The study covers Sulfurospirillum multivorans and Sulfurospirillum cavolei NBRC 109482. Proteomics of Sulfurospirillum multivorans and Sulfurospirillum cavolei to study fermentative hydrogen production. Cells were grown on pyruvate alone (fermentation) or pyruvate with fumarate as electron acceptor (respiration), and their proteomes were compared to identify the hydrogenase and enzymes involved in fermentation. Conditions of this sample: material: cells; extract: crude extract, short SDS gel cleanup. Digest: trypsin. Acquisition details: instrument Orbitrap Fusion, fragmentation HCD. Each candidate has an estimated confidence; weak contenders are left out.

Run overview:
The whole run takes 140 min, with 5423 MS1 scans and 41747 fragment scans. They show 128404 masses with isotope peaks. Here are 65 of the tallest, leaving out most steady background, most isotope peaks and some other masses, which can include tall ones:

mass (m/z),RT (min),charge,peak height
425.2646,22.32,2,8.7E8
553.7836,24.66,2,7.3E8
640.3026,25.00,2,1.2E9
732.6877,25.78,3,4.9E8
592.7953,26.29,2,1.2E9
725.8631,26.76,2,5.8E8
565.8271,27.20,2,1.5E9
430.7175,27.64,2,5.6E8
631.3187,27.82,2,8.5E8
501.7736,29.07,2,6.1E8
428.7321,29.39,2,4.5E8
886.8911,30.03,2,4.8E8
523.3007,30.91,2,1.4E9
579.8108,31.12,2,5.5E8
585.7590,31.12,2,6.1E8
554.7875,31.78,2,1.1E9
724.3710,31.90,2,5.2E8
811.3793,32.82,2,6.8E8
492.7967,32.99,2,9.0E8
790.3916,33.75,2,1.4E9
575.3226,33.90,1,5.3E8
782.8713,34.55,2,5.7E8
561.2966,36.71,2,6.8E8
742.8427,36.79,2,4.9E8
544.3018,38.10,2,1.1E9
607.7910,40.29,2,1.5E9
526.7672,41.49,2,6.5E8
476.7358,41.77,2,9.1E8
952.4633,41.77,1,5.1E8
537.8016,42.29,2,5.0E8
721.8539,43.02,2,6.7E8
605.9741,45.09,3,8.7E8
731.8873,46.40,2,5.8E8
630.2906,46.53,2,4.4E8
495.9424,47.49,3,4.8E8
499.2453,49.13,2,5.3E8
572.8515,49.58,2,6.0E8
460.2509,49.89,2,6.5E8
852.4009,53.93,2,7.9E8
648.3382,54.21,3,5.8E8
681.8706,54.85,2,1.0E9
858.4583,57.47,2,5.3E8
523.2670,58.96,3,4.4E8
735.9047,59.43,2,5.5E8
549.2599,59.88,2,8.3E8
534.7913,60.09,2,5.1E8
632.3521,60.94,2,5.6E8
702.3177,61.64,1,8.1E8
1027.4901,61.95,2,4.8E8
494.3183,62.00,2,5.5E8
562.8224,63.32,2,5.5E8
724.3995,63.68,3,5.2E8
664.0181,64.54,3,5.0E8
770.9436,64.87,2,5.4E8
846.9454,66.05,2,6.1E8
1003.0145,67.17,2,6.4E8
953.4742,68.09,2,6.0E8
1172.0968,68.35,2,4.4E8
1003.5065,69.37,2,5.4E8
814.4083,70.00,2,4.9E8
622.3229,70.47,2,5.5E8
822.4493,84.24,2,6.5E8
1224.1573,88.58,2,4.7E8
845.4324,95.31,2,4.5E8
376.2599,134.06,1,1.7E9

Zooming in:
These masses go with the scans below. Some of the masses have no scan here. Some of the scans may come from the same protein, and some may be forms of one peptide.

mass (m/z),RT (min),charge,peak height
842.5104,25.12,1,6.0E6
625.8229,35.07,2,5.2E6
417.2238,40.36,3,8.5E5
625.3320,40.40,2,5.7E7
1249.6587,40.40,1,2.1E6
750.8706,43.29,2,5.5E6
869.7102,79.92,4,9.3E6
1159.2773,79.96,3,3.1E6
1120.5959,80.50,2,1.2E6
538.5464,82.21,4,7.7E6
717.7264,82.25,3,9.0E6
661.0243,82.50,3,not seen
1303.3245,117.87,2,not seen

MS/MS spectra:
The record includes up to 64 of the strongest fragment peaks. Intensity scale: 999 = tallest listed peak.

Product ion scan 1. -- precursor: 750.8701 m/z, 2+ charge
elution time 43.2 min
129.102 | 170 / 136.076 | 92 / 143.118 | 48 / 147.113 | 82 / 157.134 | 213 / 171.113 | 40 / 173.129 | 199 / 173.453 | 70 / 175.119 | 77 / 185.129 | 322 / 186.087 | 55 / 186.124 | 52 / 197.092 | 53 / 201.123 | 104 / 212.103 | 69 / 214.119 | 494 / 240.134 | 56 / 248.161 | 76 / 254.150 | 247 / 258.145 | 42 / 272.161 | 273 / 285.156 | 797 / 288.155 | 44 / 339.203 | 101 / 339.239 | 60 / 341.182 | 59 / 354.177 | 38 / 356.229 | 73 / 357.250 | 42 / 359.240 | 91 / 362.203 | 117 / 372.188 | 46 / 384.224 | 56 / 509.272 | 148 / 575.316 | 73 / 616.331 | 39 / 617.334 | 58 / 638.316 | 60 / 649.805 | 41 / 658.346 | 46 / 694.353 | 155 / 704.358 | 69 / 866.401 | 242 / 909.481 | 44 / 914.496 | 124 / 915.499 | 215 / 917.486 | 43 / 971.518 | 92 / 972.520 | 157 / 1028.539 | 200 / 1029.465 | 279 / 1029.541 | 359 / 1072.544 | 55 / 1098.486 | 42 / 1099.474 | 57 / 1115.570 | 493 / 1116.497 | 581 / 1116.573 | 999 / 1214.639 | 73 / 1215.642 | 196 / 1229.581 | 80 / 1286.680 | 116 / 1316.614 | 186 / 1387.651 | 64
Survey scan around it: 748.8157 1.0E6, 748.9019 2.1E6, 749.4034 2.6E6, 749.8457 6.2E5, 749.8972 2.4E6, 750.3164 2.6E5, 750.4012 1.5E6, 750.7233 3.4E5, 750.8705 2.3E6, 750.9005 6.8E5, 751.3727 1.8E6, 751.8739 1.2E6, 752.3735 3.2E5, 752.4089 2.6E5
Marked peaks:
* 147.113 = y1+
* 248.161 = y2+
* 362.203 = y3+
* 509.272 = y4+
* 638.316 = y5+
* 866.401 = y7+
* 1029.465 = y8+
* 1116.497 = y9+
* 1229.581 = y10+
* 1316.614 = y11+
* 1387.651 = y12+
* 185.129 = b2+
* 272.161 = b3+
* 129.102 = y1-H2O+
* 1098.486 = y9-H2O+
* 1099.474 = y9-NH3+
* 649.805 = y11-H2O++
* 254.150 = b3-H2O+
* 617.334 = b6-H2O+
* 157.134 = a2+
* 288.155 = SLS internal
* 136.076 = imm Y
Candidates, best first:
1) IASLSYNNEFNTK - confident
Another precursor seems to contribute: VNAVSGGPIETDALR/2 at m/z 749.90, with y1+ 175.119, b2+ 214.119, b3+ 285.156, y3+ 359.240, b4+ 384.224, y5+ 575.316, y6+ 704.358, y8+ 914.496, y9+ 971.518, y10+ 1028.539, y11+ 1115.570, y12+ 1214.639

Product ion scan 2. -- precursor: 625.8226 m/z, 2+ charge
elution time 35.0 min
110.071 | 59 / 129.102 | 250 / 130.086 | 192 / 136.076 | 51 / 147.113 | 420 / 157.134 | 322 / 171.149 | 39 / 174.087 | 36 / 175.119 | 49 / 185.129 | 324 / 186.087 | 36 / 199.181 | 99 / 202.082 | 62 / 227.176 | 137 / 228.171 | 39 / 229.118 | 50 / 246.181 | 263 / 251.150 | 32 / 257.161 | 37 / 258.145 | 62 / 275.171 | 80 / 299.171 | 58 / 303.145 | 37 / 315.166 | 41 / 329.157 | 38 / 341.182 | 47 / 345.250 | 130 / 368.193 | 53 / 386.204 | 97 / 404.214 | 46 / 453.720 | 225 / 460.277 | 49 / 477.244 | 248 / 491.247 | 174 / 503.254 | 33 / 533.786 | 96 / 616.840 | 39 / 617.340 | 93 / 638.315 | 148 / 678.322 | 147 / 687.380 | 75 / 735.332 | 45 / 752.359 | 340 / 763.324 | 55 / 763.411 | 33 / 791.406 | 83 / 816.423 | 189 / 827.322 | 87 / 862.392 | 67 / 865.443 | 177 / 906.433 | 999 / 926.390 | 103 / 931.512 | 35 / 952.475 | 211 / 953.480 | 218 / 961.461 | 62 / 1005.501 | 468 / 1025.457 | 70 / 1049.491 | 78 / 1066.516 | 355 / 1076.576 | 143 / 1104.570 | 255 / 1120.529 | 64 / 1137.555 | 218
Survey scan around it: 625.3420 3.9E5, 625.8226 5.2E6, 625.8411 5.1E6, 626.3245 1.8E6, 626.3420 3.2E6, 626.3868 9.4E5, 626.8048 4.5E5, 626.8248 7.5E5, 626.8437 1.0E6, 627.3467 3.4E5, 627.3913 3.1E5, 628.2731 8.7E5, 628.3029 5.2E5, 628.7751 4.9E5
Marked peaks:
* 147.113 = y1+
* 275.171 = y2+
* 404.214 = y3+
* 491.247 = y4+
* 638.315 = y5+
* 752.359 = y6+
* 865.443 = y7+
* 952.475 = y8+
* 1066.516 = y9+
* 1137.555 = y10+
* 185.129 = b2+
* 299.171 = b3+
* 386.204 = b4+
* 129.102 = y1-H2O+
* 130.086 = y1-NH3+
* 257.161 = y2-H2O+
* 258.145 = y2-NH3+
* 735.332 = y6-NH3+
* 1049.491 = y9-NH3+
* 1120.529 = y10-NH3+
* 368.193 = b4-H2O+
* 157.134 = a2+
* 315.166 = NSL internal
* 953.480 = y8+ isotope
Candidates, best first:
1) IANSLNFSEQK - confident
Another precursor seems to contribute: YRDGSVIDVVK/2 at m/z 625.84, with y2+ 246.181, y3+ 345.250, y4+ 460.277, b6+ 678.322, b7+ 791.406, b8+ 906.433, y9+ 931.512, b9+ 1005.501, b10+ 1104.570

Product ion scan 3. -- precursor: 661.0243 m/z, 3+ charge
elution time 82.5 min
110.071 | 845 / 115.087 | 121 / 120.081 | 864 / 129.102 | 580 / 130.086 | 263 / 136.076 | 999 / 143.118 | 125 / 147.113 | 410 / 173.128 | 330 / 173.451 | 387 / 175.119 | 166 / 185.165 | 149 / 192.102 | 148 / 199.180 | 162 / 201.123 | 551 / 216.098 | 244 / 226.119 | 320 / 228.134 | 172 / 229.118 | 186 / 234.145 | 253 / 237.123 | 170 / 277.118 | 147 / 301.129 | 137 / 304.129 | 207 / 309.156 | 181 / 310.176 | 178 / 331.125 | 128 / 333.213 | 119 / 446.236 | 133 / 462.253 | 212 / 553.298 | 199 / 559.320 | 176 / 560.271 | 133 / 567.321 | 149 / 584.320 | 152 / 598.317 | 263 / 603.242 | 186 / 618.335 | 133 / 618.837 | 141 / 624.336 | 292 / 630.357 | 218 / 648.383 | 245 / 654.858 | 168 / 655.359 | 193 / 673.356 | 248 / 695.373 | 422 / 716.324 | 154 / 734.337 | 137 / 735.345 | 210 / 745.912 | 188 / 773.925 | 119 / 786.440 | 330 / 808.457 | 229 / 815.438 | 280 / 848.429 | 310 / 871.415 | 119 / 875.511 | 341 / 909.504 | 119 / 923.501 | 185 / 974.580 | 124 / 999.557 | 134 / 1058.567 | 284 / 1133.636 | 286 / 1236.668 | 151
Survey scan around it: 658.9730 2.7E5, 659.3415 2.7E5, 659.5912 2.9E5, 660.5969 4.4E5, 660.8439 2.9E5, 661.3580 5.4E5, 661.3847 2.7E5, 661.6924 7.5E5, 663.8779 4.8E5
Marked peaks:
* 147.113 = y1+
* 310.176 = y2+
* 237.123 = y3++
* 560.271 = y4+
* 673.356 = y5+
* 786.440 = y6+
* 923.501 = y7+
* 462.253 = y7++
* 1133.636 = y9+
* 567.321 = y9++
* 773.925 = y12++
* 909.504 = y15++
* 735.345 = b6+
* 848.429 = b7+
* 1058.567 = b9+
* 598.317 = b10++
* 654.858 = b11++
* 129.102 = y1-H2O+
* 130.086 = y1-NH3+
* 304.129 = b3-H2O+
* 745.912 = b13-H2O++
* 173.128 = LS-CO internal
* 201.123 = LS internal
* 301.129 = HY internal
* 110.071 = imm H
* 136.076 = imm Y
* 655.359 = b11++ isotope
Candidates, best first:
1) YTGLHYIPLHLLSYYK - confident

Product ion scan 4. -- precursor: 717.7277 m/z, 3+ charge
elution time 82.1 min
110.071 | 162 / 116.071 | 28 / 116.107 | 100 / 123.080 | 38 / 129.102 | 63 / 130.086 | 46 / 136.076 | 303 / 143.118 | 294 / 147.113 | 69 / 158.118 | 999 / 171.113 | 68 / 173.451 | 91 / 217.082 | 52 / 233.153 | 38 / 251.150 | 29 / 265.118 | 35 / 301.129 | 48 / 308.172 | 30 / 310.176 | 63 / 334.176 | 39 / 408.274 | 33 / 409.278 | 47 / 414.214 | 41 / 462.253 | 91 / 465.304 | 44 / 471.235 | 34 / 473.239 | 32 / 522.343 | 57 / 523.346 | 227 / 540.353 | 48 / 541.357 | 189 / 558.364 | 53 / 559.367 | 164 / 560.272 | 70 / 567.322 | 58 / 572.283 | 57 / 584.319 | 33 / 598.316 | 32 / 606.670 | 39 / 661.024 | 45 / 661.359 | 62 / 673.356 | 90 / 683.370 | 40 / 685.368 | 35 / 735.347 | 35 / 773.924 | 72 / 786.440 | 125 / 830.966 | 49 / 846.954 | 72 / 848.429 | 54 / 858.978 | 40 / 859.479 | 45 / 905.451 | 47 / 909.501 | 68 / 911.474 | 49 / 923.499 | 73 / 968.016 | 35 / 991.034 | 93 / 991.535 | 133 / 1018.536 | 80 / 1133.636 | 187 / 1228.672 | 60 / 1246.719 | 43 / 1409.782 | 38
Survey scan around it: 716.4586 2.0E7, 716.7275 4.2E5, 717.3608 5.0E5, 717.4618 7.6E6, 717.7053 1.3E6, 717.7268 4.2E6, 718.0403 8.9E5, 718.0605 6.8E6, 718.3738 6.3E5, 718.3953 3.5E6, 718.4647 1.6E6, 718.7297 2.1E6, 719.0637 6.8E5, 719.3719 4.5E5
Compared with scan 3, the neutral mass is about 170.11 Da heavier. Shared peaks include scan 3's y5+, y6+, y7+, y7++, y9+, y9++, y12++ and y15++. Shifted by that mass, divided by the ion's charge: scan 3's b6+ to 905.451 (b8+ here), b7+ to 1018.536 (b9+ here), b9+ to 1228.672 (b11+ here), b10++ to 683.370 (b12++ here).
Marked peaks:
* 147.113 = y1+
* 310.176 = y2+
* 473.239 = y3+
* 560.272 = y4+
* 673.356 = y5+
* 786.440 = y6+
* 923.499 = y7+
* 462.253 = y7++
* 1133.636 = y9+
* 567.322 = y9++
* 1246.719 = y10+
* 1409.782 = y11+
* 773.924 = y12++
* 858.978 = y14++
* 909.501 = y15++
* 606.670 = y15+++
* 991.034 = y16++
* 661.024 = y16+++
* 171.113 = b2+
* 334.176 = b3+
* 905.451 = b8+
* 1018.536 = b9+
* 1228.672 = b11+
* 683.370 = b12++
* 129.102 = y1-H2O+
* 130.086 = y1-NH3+
* 830.966 = b15-H2O++
* 143.118 = a2+
* 251.150 = LH internal
* 265.118 = YT internal
* 301.129 = HY internal
* 308.172 = GLH internal
* 414.214 = LHY internal
* 471.235 = GLHY internal
* 110.071 = imm H
* 136.076 = imm Y
* 661.359 = y16+++ isotope
* 859.479 = y14++ isotope
* 991.535 = y16++ isotope
Candidates, best first:
1) GIYTGLHYIPLHLLSYYK - confident

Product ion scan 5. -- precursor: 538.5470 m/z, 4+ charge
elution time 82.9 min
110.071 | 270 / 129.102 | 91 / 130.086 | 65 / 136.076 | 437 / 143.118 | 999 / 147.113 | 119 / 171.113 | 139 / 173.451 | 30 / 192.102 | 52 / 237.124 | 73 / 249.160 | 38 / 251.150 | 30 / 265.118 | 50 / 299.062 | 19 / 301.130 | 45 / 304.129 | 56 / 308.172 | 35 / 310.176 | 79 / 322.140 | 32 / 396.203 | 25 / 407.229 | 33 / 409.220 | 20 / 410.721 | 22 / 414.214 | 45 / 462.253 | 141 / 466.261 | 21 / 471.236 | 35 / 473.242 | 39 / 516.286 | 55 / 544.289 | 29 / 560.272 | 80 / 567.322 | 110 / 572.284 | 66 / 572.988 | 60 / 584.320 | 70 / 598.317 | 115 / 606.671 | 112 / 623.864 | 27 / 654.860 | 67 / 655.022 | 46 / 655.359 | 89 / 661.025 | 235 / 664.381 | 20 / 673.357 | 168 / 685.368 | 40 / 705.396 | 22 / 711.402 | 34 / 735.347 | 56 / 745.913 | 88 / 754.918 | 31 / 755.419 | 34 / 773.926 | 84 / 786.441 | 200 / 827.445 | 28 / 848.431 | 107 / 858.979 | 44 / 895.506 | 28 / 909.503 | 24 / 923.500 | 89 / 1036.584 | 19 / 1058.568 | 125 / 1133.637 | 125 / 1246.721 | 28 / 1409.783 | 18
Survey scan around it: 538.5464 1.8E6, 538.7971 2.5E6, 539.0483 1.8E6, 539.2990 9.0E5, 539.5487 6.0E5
Same neutral mass as scan 4, at another charge. The peaks in common include scan 4's y9++, y10+, y11+, y12++, y14++, y15++, y15+++ and y16+++.
Marked peaks:
* 147.113 = y1+
* 310.176 = y2+
* 473.242 = y3+
* 237.124 = y3++
* 560.272 = y4+
* 673.357 = y5+
* 786.441 = y6+
* 923.500 = y7+
* 462.253 = y7++
* 1036.584 = y8+
* 1133.637 = y9+
* 567.322 = y9++
* 1246.721 = y10+
* 623.864 = y10++
* 1409.783 = y11+
* 705.396 = y11++
* 773.926 = y12++
* 516.286 = y12+++
* 858.979 = y14++
* 572.988 = y14+++
* 909.503 = y15++
* 606.671 = y15+++
* 661.025 = y16+++
* 171.113 = b2+
* 129.102 = y1-H2O+
* 130.086 = y1-NH3+
* 143.118 = a2+
* 251.150 = LH internal
* 265.118 = YT internal
* 301.130 = HY internal
* 304.129 = YTG-H2O internal
* 308.172 = GLH internal
* 322.140 = YTG internal
* 409.220 = TGLH internal
* 414.214 = LHY internal
* 471.236 = GLHY internal
* 110.071 = imm H
* 136.076 = imm Y
Candidates, best first:
1) GIYTGLHYIPLHLLSYYK - confident

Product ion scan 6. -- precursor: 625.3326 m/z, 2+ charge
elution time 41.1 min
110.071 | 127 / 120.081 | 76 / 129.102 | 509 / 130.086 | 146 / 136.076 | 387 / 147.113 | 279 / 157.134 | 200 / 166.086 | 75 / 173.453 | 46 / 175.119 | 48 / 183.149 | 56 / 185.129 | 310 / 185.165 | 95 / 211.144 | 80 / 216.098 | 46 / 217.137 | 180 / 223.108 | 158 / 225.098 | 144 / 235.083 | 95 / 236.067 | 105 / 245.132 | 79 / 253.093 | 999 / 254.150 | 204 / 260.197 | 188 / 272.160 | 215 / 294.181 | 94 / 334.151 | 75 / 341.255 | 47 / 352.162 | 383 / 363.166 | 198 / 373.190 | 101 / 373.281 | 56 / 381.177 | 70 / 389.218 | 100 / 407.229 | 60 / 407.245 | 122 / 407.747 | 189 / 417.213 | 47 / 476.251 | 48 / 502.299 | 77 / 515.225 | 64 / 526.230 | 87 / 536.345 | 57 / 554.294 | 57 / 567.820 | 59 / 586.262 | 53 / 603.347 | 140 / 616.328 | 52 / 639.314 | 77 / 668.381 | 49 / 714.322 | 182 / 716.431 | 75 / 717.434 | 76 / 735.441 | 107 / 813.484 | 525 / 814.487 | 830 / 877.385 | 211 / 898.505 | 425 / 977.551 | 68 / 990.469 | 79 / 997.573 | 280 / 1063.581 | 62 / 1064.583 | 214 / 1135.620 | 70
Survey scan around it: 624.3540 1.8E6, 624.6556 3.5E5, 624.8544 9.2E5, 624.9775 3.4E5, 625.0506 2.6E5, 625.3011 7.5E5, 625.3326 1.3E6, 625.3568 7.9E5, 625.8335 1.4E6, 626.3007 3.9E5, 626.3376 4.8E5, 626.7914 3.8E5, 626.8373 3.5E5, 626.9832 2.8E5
Marked peaks:
* 147.113 = y1+
* 260.197 = y2+
* 373.281 = y3+
* 536.345 = y4+
* 735.441 = y6+
* 898.505 = y7+
* 997.573 = y8+
* 567.820 = y9++
* 253.093 = b2+
* 352.162 = b3+
* 515.225 = b4+
* 586.262 = b5+
* 714.322 = b6+
* 877.385 = b7+
* 990.469 = b8+
* 129.102 = y1-H2O+
* 130.086 = y1-NH3+
* 235.083 = b2-H2O+
* 334.151 = b3-H2O+
* 225.098 = a2+
* 616.328 = precursor-H2O++
* 363.166 = YAQ internal
* 476.251 = AQYI internal
* 526.230 = YAQY internal
* 110.071 = imm H
* 136.076 = imm Y
Candidates, best first:
1) DHVYAQYIIK - confident
Another precursor seems to contribute: LASYPLTGGQIK/2 at m/z 624.35, with b2+ 185.129, b3+ 272.160, y5+ 502.299, y6+ 603.347, y7+ 716.431, y8+ 813.484, y10+ 1063.581

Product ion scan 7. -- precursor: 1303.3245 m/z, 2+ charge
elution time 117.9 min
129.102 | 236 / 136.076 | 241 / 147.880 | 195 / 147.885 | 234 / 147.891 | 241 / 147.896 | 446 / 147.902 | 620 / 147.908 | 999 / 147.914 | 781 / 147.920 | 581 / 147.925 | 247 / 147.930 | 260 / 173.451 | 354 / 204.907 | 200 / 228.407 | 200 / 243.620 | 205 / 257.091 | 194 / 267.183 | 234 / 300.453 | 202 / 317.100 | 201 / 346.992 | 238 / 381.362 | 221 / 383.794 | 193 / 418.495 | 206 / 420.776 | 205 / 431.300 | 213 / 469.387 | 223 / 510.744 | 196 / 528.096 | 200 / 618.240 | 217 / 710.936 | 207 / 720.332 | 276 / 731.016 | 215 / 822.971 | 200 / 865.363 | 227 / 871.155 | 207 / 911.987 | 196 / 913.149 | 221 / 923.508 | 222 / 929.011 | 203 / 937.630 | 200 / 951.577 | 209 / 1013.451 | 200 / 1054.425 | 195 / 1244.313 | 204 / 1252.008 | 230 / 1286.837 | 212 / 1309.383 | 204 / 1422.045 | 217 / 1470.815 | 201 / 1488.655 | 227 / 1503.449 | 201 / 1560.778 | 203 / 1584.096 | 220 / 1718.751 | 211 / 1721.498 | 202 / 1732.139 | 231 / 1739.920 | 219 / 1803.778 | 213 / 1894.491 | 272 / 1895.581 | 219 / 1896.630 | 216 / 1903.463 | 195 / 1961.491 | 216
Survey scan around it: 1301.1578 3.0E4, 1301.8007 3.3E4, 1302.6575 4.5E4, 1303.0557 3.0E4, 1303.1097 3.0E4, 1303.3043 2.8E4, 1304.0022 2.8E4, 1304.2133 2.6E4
Marked peaks: no assignments
Candidates, best first: unknown

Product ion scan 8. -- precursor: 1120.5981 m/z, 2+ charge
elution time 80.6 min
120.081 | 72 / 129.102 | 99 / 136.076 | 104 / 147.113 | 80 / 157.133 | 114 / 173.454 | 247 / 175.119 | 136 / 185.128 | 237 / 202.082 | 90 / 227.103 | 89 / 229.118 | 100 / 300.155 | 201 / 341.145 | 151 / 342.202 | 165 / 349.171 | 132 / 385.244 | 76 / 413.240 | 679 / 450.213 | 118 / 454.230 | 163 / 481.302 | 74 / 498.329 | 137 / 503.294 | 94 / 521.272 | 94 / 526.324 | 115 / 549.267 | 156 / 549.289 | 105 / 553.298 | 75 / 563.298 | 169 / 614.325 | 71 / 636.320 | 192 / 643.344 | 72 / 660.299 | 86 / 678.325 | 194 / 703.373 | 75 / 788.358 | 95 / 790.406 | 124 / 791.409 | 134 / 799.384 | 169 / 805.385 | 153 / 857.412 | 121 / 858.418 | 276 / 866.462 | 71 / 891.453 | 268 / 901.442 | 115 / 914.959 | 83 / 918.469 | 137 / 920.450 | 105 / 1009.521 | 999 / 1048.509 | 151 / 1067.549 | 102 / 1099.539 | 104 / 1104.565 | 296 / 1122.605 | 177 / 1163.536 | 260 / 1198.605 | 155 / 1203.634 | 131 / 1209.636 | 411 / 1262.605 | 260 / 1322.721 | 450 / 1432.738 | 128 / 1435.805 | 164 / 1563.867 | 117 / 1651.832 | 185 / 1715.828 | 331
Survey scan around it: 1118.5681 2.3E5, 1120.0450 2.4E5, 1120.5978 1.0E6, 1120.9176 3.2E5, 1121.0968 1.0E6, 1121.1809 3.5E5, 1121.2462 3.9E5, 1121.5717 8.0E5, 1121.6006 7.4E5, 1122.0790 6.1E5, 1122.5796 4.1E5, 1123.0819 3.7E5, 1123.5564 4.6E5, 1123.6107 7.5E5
Marked peaks:
* 147.113 = y1+
* 349.171 = y3+
* 549.289 = y5+
* 636.320 = y6+
* 799.384 = y7+
* 1009.521 = y9+
* 1122.605 = y10+
* 1209.636 = y11+
* 1322.721 = y12+
* 1435.805 = y13+
* 1563.867 = y14+
* 185.128 = b2+
* 549.267 = b5+
* 805.385 = b7+
* 918.469 = b8+
* 129.102 = y1-H2O+
* 553.298 = y10-NH3++
* 660.299 = b6-NH3+
* 788.358 = b7-NH3+
* 901.442 = b8-NH3+
* 157.133 = a2+
* 521.272 = a5+
* 136.076 = imm Y
Candidates, best first:
1) ALSNYQQILSLPIYSSLSDK - confident
Another precursor seems to contribute: IALDLPENIVDQEIDLQM[Oxidation]R/2 at m/z 1121.07, with y1+ 175.119, b4+ 413.240, y3+ 450.213, b5+ 526.324, y4+ 563.298, y5+ 678.325, y6+ 791.409, b8+ 866.462, y7+ 920.450, y8+ 1048.509, y9+ 1163.536, y10+ 1262.605, y14+ 1715.828

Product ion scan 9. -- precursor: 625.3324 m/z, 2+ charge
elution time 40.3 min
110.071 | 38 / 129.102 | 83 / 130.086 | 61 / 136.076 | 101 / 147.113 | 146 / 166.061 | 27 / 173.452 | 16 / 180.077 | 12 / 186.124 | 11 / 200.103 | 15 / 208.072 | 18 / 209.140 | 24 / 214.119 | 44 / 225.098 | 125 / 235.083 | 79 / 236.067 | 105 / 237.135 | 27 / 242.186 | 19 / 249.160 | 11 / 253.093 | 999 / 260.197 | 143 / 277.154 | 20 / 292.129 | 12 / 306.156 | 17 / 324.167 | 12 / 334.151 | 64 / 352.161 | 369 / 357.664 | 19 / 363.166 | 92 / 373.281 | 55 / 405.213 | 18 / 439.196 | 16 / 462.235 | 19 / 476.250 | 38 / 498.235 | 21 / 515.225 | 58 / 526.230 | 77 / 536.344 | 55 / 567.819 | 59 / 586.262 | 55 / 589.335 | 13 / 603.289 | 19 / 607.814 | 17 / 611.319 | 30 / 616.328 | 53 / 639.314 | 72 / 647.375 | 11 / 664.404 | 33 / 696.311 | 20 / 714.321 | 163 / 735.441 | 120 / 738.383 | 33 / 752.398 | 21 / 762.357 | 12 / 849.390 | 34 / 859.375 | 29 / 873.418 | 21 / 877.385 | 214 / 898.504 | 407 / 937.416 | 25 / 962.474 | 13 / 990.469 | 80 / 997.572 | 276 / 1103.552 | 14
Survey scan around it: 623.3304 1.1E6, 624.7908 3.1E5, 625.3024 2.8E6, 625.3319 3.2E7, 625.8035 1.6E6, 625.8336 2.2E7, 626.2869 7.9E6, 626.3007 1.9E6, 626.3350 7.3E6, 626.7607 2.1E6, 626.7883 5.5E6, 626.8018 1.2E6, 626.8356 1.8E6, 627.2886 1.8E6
The same precursor as scan 6. Shared peaks include scan 6's y1+, y2+, y3+, y4+, y6+, y7+, y8+ and y9++.
Marked peaks:
* 147.113 = y1+
* 260.197 = y2+
* 373.281 = y3+
* 536.344 = y4+
* 664.404 = y5+
* 735.441 = y6+
* 898.504 = y7+
* 997.572 = y8+
* 567.819 = y9++
* 253.093 = b2+
* 352.161 = b3+
* 515.225 = b4+
* 586.262 = b5+
* 714.321 = b6+
* 357.664 = b6++
* 877.385 = b7+
* 439.196 = b7++
* 990.469 = b8+
* 1103.552 = b9+
* 129.102 = y1-H2O+
* 130.086 = y1-NH3+
* 242.186 = y2-H2O+
* 647.375 = y5-NH3+
* 235.083 = b2-H2O+
* 334.151 = b3-H2O+
* 696.311 = b6-H2O+
* 859.375 = b7-H2O+
* 225.098 = a2+
* 324.167 = a3+
* 849.390 = a7+
* 962.474 = a8+
* 616.328 = precursor-H2O++
* 200.103 = AQ internal
* 209.140 = HV-CO internal
* 237.135 = HV internal
* 249.160 = YI-CO internal
* 277.154 = YI internal
* 292.129 = QY internal
* 363.166 = YAQ internal
* 405.213 = QYI internal
* 462.235 = VYAQ internal
* 476.250 = AQYI internal
* 526.230 = YAQY internal
* 110.071 = imm H
* 136.076 = imm Y
Candidates, best first:
1) DHVYAQYIIK - confident

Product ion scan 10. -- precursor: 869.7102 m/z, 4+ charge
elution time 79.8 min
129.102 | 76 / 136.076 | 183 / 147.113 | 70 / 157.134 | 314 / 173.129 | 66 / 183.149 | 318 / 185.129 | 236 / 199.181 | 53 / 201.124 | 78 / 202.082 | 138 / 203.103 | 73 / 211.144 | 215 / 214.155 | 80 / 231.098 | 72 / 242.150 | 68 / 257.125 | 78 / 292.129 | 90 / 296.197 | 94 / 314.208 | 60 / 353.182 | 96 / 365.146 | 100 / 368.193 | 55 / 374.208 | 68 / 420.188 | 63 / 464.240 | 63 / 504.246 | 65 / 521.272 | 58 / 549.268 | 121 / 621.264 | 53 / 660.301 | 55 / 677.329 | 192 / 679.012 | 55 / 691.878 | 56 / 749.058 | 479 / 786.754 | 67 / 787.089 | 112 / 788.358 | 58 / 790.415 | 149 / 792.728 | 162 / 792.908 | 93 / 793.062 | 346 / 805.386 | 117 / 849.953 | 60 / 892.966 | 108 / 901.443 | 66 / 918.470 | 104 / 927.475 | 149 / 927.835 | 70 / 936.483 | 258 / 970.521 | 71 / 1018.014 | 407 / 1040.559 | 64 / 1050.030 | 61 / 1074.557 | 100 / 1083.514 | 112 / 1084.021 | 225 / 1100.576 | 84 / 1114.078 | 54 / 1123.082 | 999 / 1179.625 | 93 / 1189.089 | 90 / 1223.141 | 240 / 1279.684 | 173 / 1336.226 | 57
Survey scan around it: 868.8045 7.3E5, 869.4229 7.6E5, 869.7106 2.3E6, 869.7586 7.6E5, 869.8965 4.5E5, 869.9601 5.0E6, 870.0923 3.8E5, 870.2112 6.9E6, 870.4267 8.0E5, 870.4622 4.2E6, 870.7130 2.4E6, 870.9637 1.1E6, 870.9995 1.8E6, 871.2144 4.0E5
Compared with scan 8, this peptide measures about 1235.63 Da heavier. Shared peaks include that scan's b2+, b5+, b7+, b8+ and y1+.
Marked peaks:
* 147.113 = y1+
* 790.415 = y6+
* 927.475 = y7+
* 464.240 = y7++
* 1040.559 = y8+
* 691.878 = y11++
* 792.908 = y13++
* 892.966 = y15++
* 936.483 = y16++
* 1018.014 = y17++
* 679.012 = y17+++
* 1074.557 = y18++
* 1123.082 = y19++
* 749.058 = y19+++
* 1179.625 = y20++
* 786.754 = y20+++
* 1223.141 = y21++
* 1279.684 = y22++
* 1336.226 = y23++
* 185.129 = b2+
* 549.268 = b5+
* 677.329 = b6+
* 805.386 = b7+
* 918.470 = b8+
* 129.102 = y1-H2O+
* 1114.078 = y19-H2O++
* 368.193 = b4-H2O+
* 660.301 = b6-NH3+
* 788.358 = b7-NH3+
* 901.443 = b8-NH3+
* 1100.576 = b10-H2O+
* 157.134 = a2+
* 521.272 = a5+
* 173.129 = LS-CO internal
* 183.149 = LP-CO internal
* 201.124 = LS internal
* 202.082 = SN internal
* 211.144 = LP internal
* 214.155 = QI-CO internal
* 242.150 = QI internal
* 257.125 = QQ internal
* 292.129 = YQ internal
* 296.197 = ILS-H2O internal
* 314.208 = ILS internal
* 365.146 = SNY internal
* 374.208 = PIY internal
* 420.188 = YQQ internal
* 136.076 = imm Y
* 787.089 = y20+++ isotope
Candidates, best first:
1) ALSNYQQILSLPIYSSLSDKDVLHIC[Carbamidomethyl]EQIK - confident

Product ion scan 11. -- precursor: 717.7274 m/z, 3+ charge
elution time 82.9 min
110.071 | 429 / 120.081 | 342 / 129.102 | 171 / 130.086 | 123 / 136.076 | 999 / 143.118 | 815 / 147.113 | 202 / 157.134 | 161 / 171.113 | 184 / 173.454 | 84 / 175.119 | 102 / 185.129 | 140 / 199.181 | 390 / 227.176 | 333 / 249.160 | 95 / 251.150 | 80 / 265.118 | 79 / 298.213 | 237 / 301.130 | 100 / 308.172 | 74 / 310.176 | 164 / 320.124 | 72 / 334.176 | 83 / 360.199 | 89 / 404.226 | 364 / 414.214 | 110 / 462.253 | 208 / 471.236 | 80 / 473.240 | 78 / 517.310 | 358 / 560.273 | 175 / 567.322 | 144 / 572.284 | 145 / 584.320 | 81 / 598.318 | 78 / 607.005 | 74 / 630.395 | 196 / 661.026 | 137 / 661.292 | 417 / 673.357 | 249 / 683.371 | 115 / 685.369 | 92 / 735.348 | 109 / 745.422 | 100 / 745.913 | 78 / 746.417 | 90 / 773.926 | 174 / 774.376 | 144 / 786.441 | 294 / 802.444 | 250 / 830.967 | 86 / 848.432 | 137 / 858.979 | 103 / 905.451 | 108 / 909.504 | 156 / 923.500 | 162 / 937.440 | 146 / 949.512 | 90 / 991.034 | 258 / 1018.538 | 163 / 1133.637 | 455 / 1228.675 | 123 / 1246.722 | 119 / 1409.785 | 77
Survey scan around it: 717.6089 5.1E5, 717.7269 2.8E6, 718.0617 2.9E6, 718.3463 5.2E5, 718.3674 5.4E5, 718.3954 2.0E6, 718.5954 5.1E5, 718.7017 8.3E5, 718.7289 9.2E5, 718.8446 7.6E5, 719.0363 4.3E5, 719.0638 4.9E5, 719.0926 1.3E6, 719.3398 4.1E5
The same precursor as scan 4. The peaks in common include that scan's y9++, y10+, y11+, y12++, y14++, y15++, y16++ and y16+++.
Marked peaks:
* 147.113 = y1+
* 310.176 = y2+
* 473.240 = y3+
* 560.273 = y4+
* 673.357 = y5+
* 786.441 = y6+
* 923.500 = y7+
* 462.253 = y7++
* 1133.637 = y9+
* 567.322 = y9++
* 1246.722 = y10+
* 1409.785 = y11+
* 773.926 = y12++
* 858.979 = y14++
* 909.504 = y15++
* 991.034 = y16++
* 661.026 = y16+++
* 171.113 = b2+
* 334.176 = b3+
* 905.451 = b8+
* 1018.538 = b9+
* 1228.675 = b11+
* 683.371 = b12++
* 129.102 = y1-H2O+
* 130.086 = y1-NH3+
* 830.967 = b15-H2O++
* 143.118 = a2+
* 199.181 = LL-CO internal
* 227.176 = LL internal
* 251.150 = LH internal
* 265.118 = YT internal
* 301.130 = HY internal
* 308.172 = GLH internal
* 414.214 = LHY internal
* 471.236 = GLHY internal
* 110.071 = imm H
* 136.076 = imm Y
Candidates, best first:
1) GIYTGLHYIPLHLLSYYK - confident

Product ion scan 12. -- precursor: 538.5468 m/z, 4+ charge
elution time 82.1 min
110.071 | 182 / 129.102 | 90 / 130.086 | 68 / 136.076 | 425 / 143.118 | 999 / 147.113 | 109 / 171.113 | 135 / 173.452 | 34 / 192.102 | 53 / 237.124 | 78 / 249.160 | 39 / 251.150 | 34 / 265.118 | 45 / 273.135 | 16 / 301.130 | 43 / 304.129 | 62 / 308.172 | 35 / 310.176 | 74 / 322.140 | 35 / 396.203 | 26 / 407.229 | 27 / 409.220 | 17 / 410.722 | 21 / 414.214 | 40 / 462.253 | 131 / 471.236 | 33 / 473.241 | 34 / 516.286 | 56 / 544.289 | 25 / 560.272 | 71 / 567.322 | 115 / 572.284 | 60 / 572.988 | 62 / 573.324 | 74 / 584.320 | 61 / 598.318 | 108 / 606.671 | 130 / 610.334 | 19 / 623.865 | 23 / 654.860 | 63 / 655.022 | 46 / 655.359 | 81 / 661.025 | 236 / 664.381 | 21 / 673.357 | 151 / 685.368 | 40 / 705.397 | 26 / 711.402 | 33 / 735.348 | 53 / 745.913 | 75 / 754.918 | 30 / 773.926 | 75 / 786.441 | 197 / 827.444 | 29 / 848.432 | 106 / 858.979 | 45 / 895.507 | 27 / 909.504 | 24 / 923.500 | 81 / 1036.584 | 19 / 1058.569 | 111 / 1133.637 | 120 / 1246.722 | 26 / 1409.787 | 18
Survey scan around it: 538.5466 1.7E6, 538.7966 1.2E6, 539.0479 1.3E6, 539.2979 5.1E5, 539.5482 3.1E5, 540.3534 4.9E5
The same precursor as scan 5. Shared peaks include scan 5's y11++, y12++, y12+++, y14++, y14+++, y15++, y15+++ and y16+++.
Marked peaks:
* 147.113 = y1+
* 310.176 = y2+
* 473.241 = y3+
* 237.124 = y3++
* 560.272 = y4+
* 673.357 = y5+
* 786.441 = y6+
* 923.500 = y7+
* 462.253 = y7++
* 1036.584 = y8+
* 1133.637 = y9+
* 567.322 = y9++
* 1246.722 = y10+
* 623.865 = y10++
* 1409.787 = y11+
* 705.397 = y11++
* 773.926 = y12++
* 516.286 = y12+++
* 858.979 = y14++
* 572.988 = y14+++
* 909.504 = y15++
* 606.671 = y15+++
* 661.025 = y16+++
* 171.113 = b2+
* 129.102 = y1-H2O+
* 130.086 = y1-NH3+
* 143.118 = a2+
* 251.150 = LH internal
* 265.118 = YT internal
* 273.135 = HY-CO internal
* 301.130 = HY internal
* 304.129 = YTG-H2O internal
* 308.172 = GLH internal
* 322.140 = YTG internal
* 409.220 = TGLH internal
* 414.214 = LHY internal
* 471.236 = GLHY internal
* 110.071 = imm H
* 136.076 = imm Y
* 573.324 = y14+++ isotope
Candidates, best first:
1) GIYTGLHYIPLHLLSYYK - confident

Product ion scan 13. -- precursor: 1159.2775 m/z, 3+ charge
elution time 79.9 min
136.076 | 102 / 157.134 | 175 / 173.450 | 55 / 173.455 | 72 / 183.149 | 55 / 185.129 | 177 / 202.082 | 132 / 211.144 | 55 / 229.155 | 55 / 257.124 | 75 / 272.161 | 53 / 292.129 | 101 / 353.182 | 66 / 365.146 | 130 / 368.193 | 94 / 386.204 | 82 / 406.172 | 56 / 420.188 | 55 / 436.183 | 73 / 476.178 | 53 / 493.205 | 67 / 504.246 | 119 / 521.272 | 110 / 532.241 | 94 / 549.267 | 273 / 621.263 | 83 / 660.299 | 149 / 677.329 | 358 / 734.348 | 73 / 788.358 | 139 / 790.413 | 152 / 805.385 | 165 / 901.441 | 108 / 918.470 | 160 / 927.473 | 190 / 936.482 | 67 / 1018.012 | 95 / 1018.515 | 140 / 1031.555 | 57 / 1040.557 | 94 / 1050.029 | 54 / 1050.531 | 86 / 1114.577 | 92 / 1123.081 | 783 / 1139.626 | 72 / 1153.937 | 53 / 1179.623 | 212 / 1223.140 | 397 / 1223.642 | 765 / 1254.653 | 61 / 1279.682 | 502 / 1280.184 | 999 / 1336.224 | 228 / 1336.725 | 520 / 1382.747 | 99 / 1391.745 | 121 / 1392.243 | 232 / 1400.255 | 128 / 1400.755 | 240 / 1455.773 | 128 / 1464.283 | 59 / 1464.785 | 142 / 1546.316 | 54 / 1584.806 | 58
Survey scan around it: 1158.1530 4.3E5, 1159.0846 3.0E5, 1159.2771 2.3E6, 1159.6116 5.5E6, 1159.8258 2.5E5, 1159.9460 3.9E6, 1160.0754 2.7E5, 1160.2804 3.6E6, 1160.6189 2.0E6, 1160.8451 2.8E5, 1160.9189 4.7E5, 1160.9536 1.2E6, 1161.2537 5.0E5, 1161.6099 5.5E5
The same neutral mass as scan 10, in a different charge state and at about the same time. Shared peaks include that scan's y8+, y16++, y17++, y19++, y20++, y21++, y22++ and y23++.
Marked peaks:
* 790.413 = y6+
* 927.473 = y7+
* 1040.557 = y8+
* 1139.626 = y9+
* 1254.653 = y10+
* 1382.747 = y11+
* 1584.806 = y13+
* 936.482 = y16++
* 1018.012 = y17++
* 1123.081 = y19++
* 1179.623 = y20++
* 1223.140 = y21++
* 1279.682 = y22++
* 1336.224 = y23++
* 1464.283 = y25++
* 185.129 = b2+
* 272.161 = b3+
* 386.204 = b4+
* 549.267 = b5+
* 677.329 = b6+
* 805.385 = b7+
* 918.470 = b8+
* 1031.555 = b9+
* 1400.255 = b25++
* 1114.577 = y19-NH3++
* 1455.773 = y25-NH3++
* 368.193 = b4-H2O+
* 532.241 = b5-NH3+
* 660.299 = b6-NH3+
* 788.358 = b7-NH3+
* 901.441 = b8-NH3+
* 1391.745 = b25-NH3++
* 157.134 = a2+
* 521.272 = a5+
* 183.149 = LP-CO internal
* 202.082 = SN internal
* 211.144 = LP internal
* 257.124 = QQ internal
* 292.129 = YQ internal
* 365.146 = SNY internal
* 406.172 = NYQ internal
* 420.188 = YQQ internal
* 493.205 = SNYQ internal
* 136.076 = imm Y
* 1018.515 = y17++ isotope
* 1223.642 = y21++ isotope
* 1280.184 = y22++ isotope
* 1336.725 = y23++ isotope
* 1392.243 = b25-NH3++ isotope
* 1400.755 = b25++ isotope
* 1464.785 = y25++ isotope
Candidates, best first:
1) ALSNYQQILSLPIYSSLSDKDVLHIC[Carbamidomethyl]EQIK - confident

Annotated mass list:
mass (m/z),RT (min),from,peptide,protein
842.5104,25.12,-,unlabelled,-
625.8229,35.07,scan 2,IANSLNFSEQK,TonB-like protein (A0AA86AJP1)
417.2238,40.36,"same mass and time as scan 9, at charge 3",DHVYAQYIIK,3-amino-5-hydroxybenzoic acid synthase family protein (A0AA86E021)
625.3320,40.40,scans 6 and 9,DHVYAQYIIK,3-amino-5-hydroxybenzoic acid synthase family protein (A0AA86E021)
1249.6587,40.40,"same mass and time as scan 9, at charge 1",DHVYAQYIIK,3-amino-5-hydroxybenzoic acid synthase family protein (A0AA86E021)
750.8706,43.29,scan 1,IASLSYNNEFNTK,TonB-like protein (A0AA86AJP1)
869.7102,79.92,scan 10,ALSNYQQILSLPIYSSLSDKDVLHIC[Carbamidomethyl]EQIK,3-amino-5-hydroxybenzoic acid synthase family protein (A0AA86E021)
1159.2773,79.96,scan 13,ALSNYQQILSLPIYSSLSDKDVLHIC[Carbamidomethyl]EQIK,3-amino-5-hydroxybenzoic acid synthase family protein (A0AA86E021)
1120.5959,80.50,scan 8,ALSNYQQILSLPIYSSLSDK,3-amino-5-hydroxybenzoic acid synthase family protein (A0AA86E021)
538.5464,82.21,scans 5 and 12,GIYTGLHYIPLHLLSYYK,3-amino-5-hydroxybenzoic acid synthase family protein (A0AA86E021)
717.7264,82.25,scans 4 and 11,GIYTGLHYIPLHLLSYYK,3-amino-5-hydroxybenzoic acid synthase family protein (A0AA86E021)
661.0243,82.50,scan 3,YTGLHYIPLHLLSYYK,3-amino-5-hydroxybenzoic acid synthase family protein (A0AA86E021)
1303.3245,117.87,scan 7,unlabelled,-

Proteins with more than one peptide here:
- Scans 1 and 2: 2 peptides of TonB-like protein (SMUL_0691, A0AA86AJP1). These scans cover residues 149-159 and 213-225 of its 258 residues.
- Scans 3, 4, 5, 6, 8, 9, 10, 11, 12 and 13: 5 peptides of 3-amino-5-hydroxybenzoic acid synthase family protein (SMUL_1930, A0AA86E021). These scans cover residues 286-295, 311-328 and 341-370 of its 377 residues.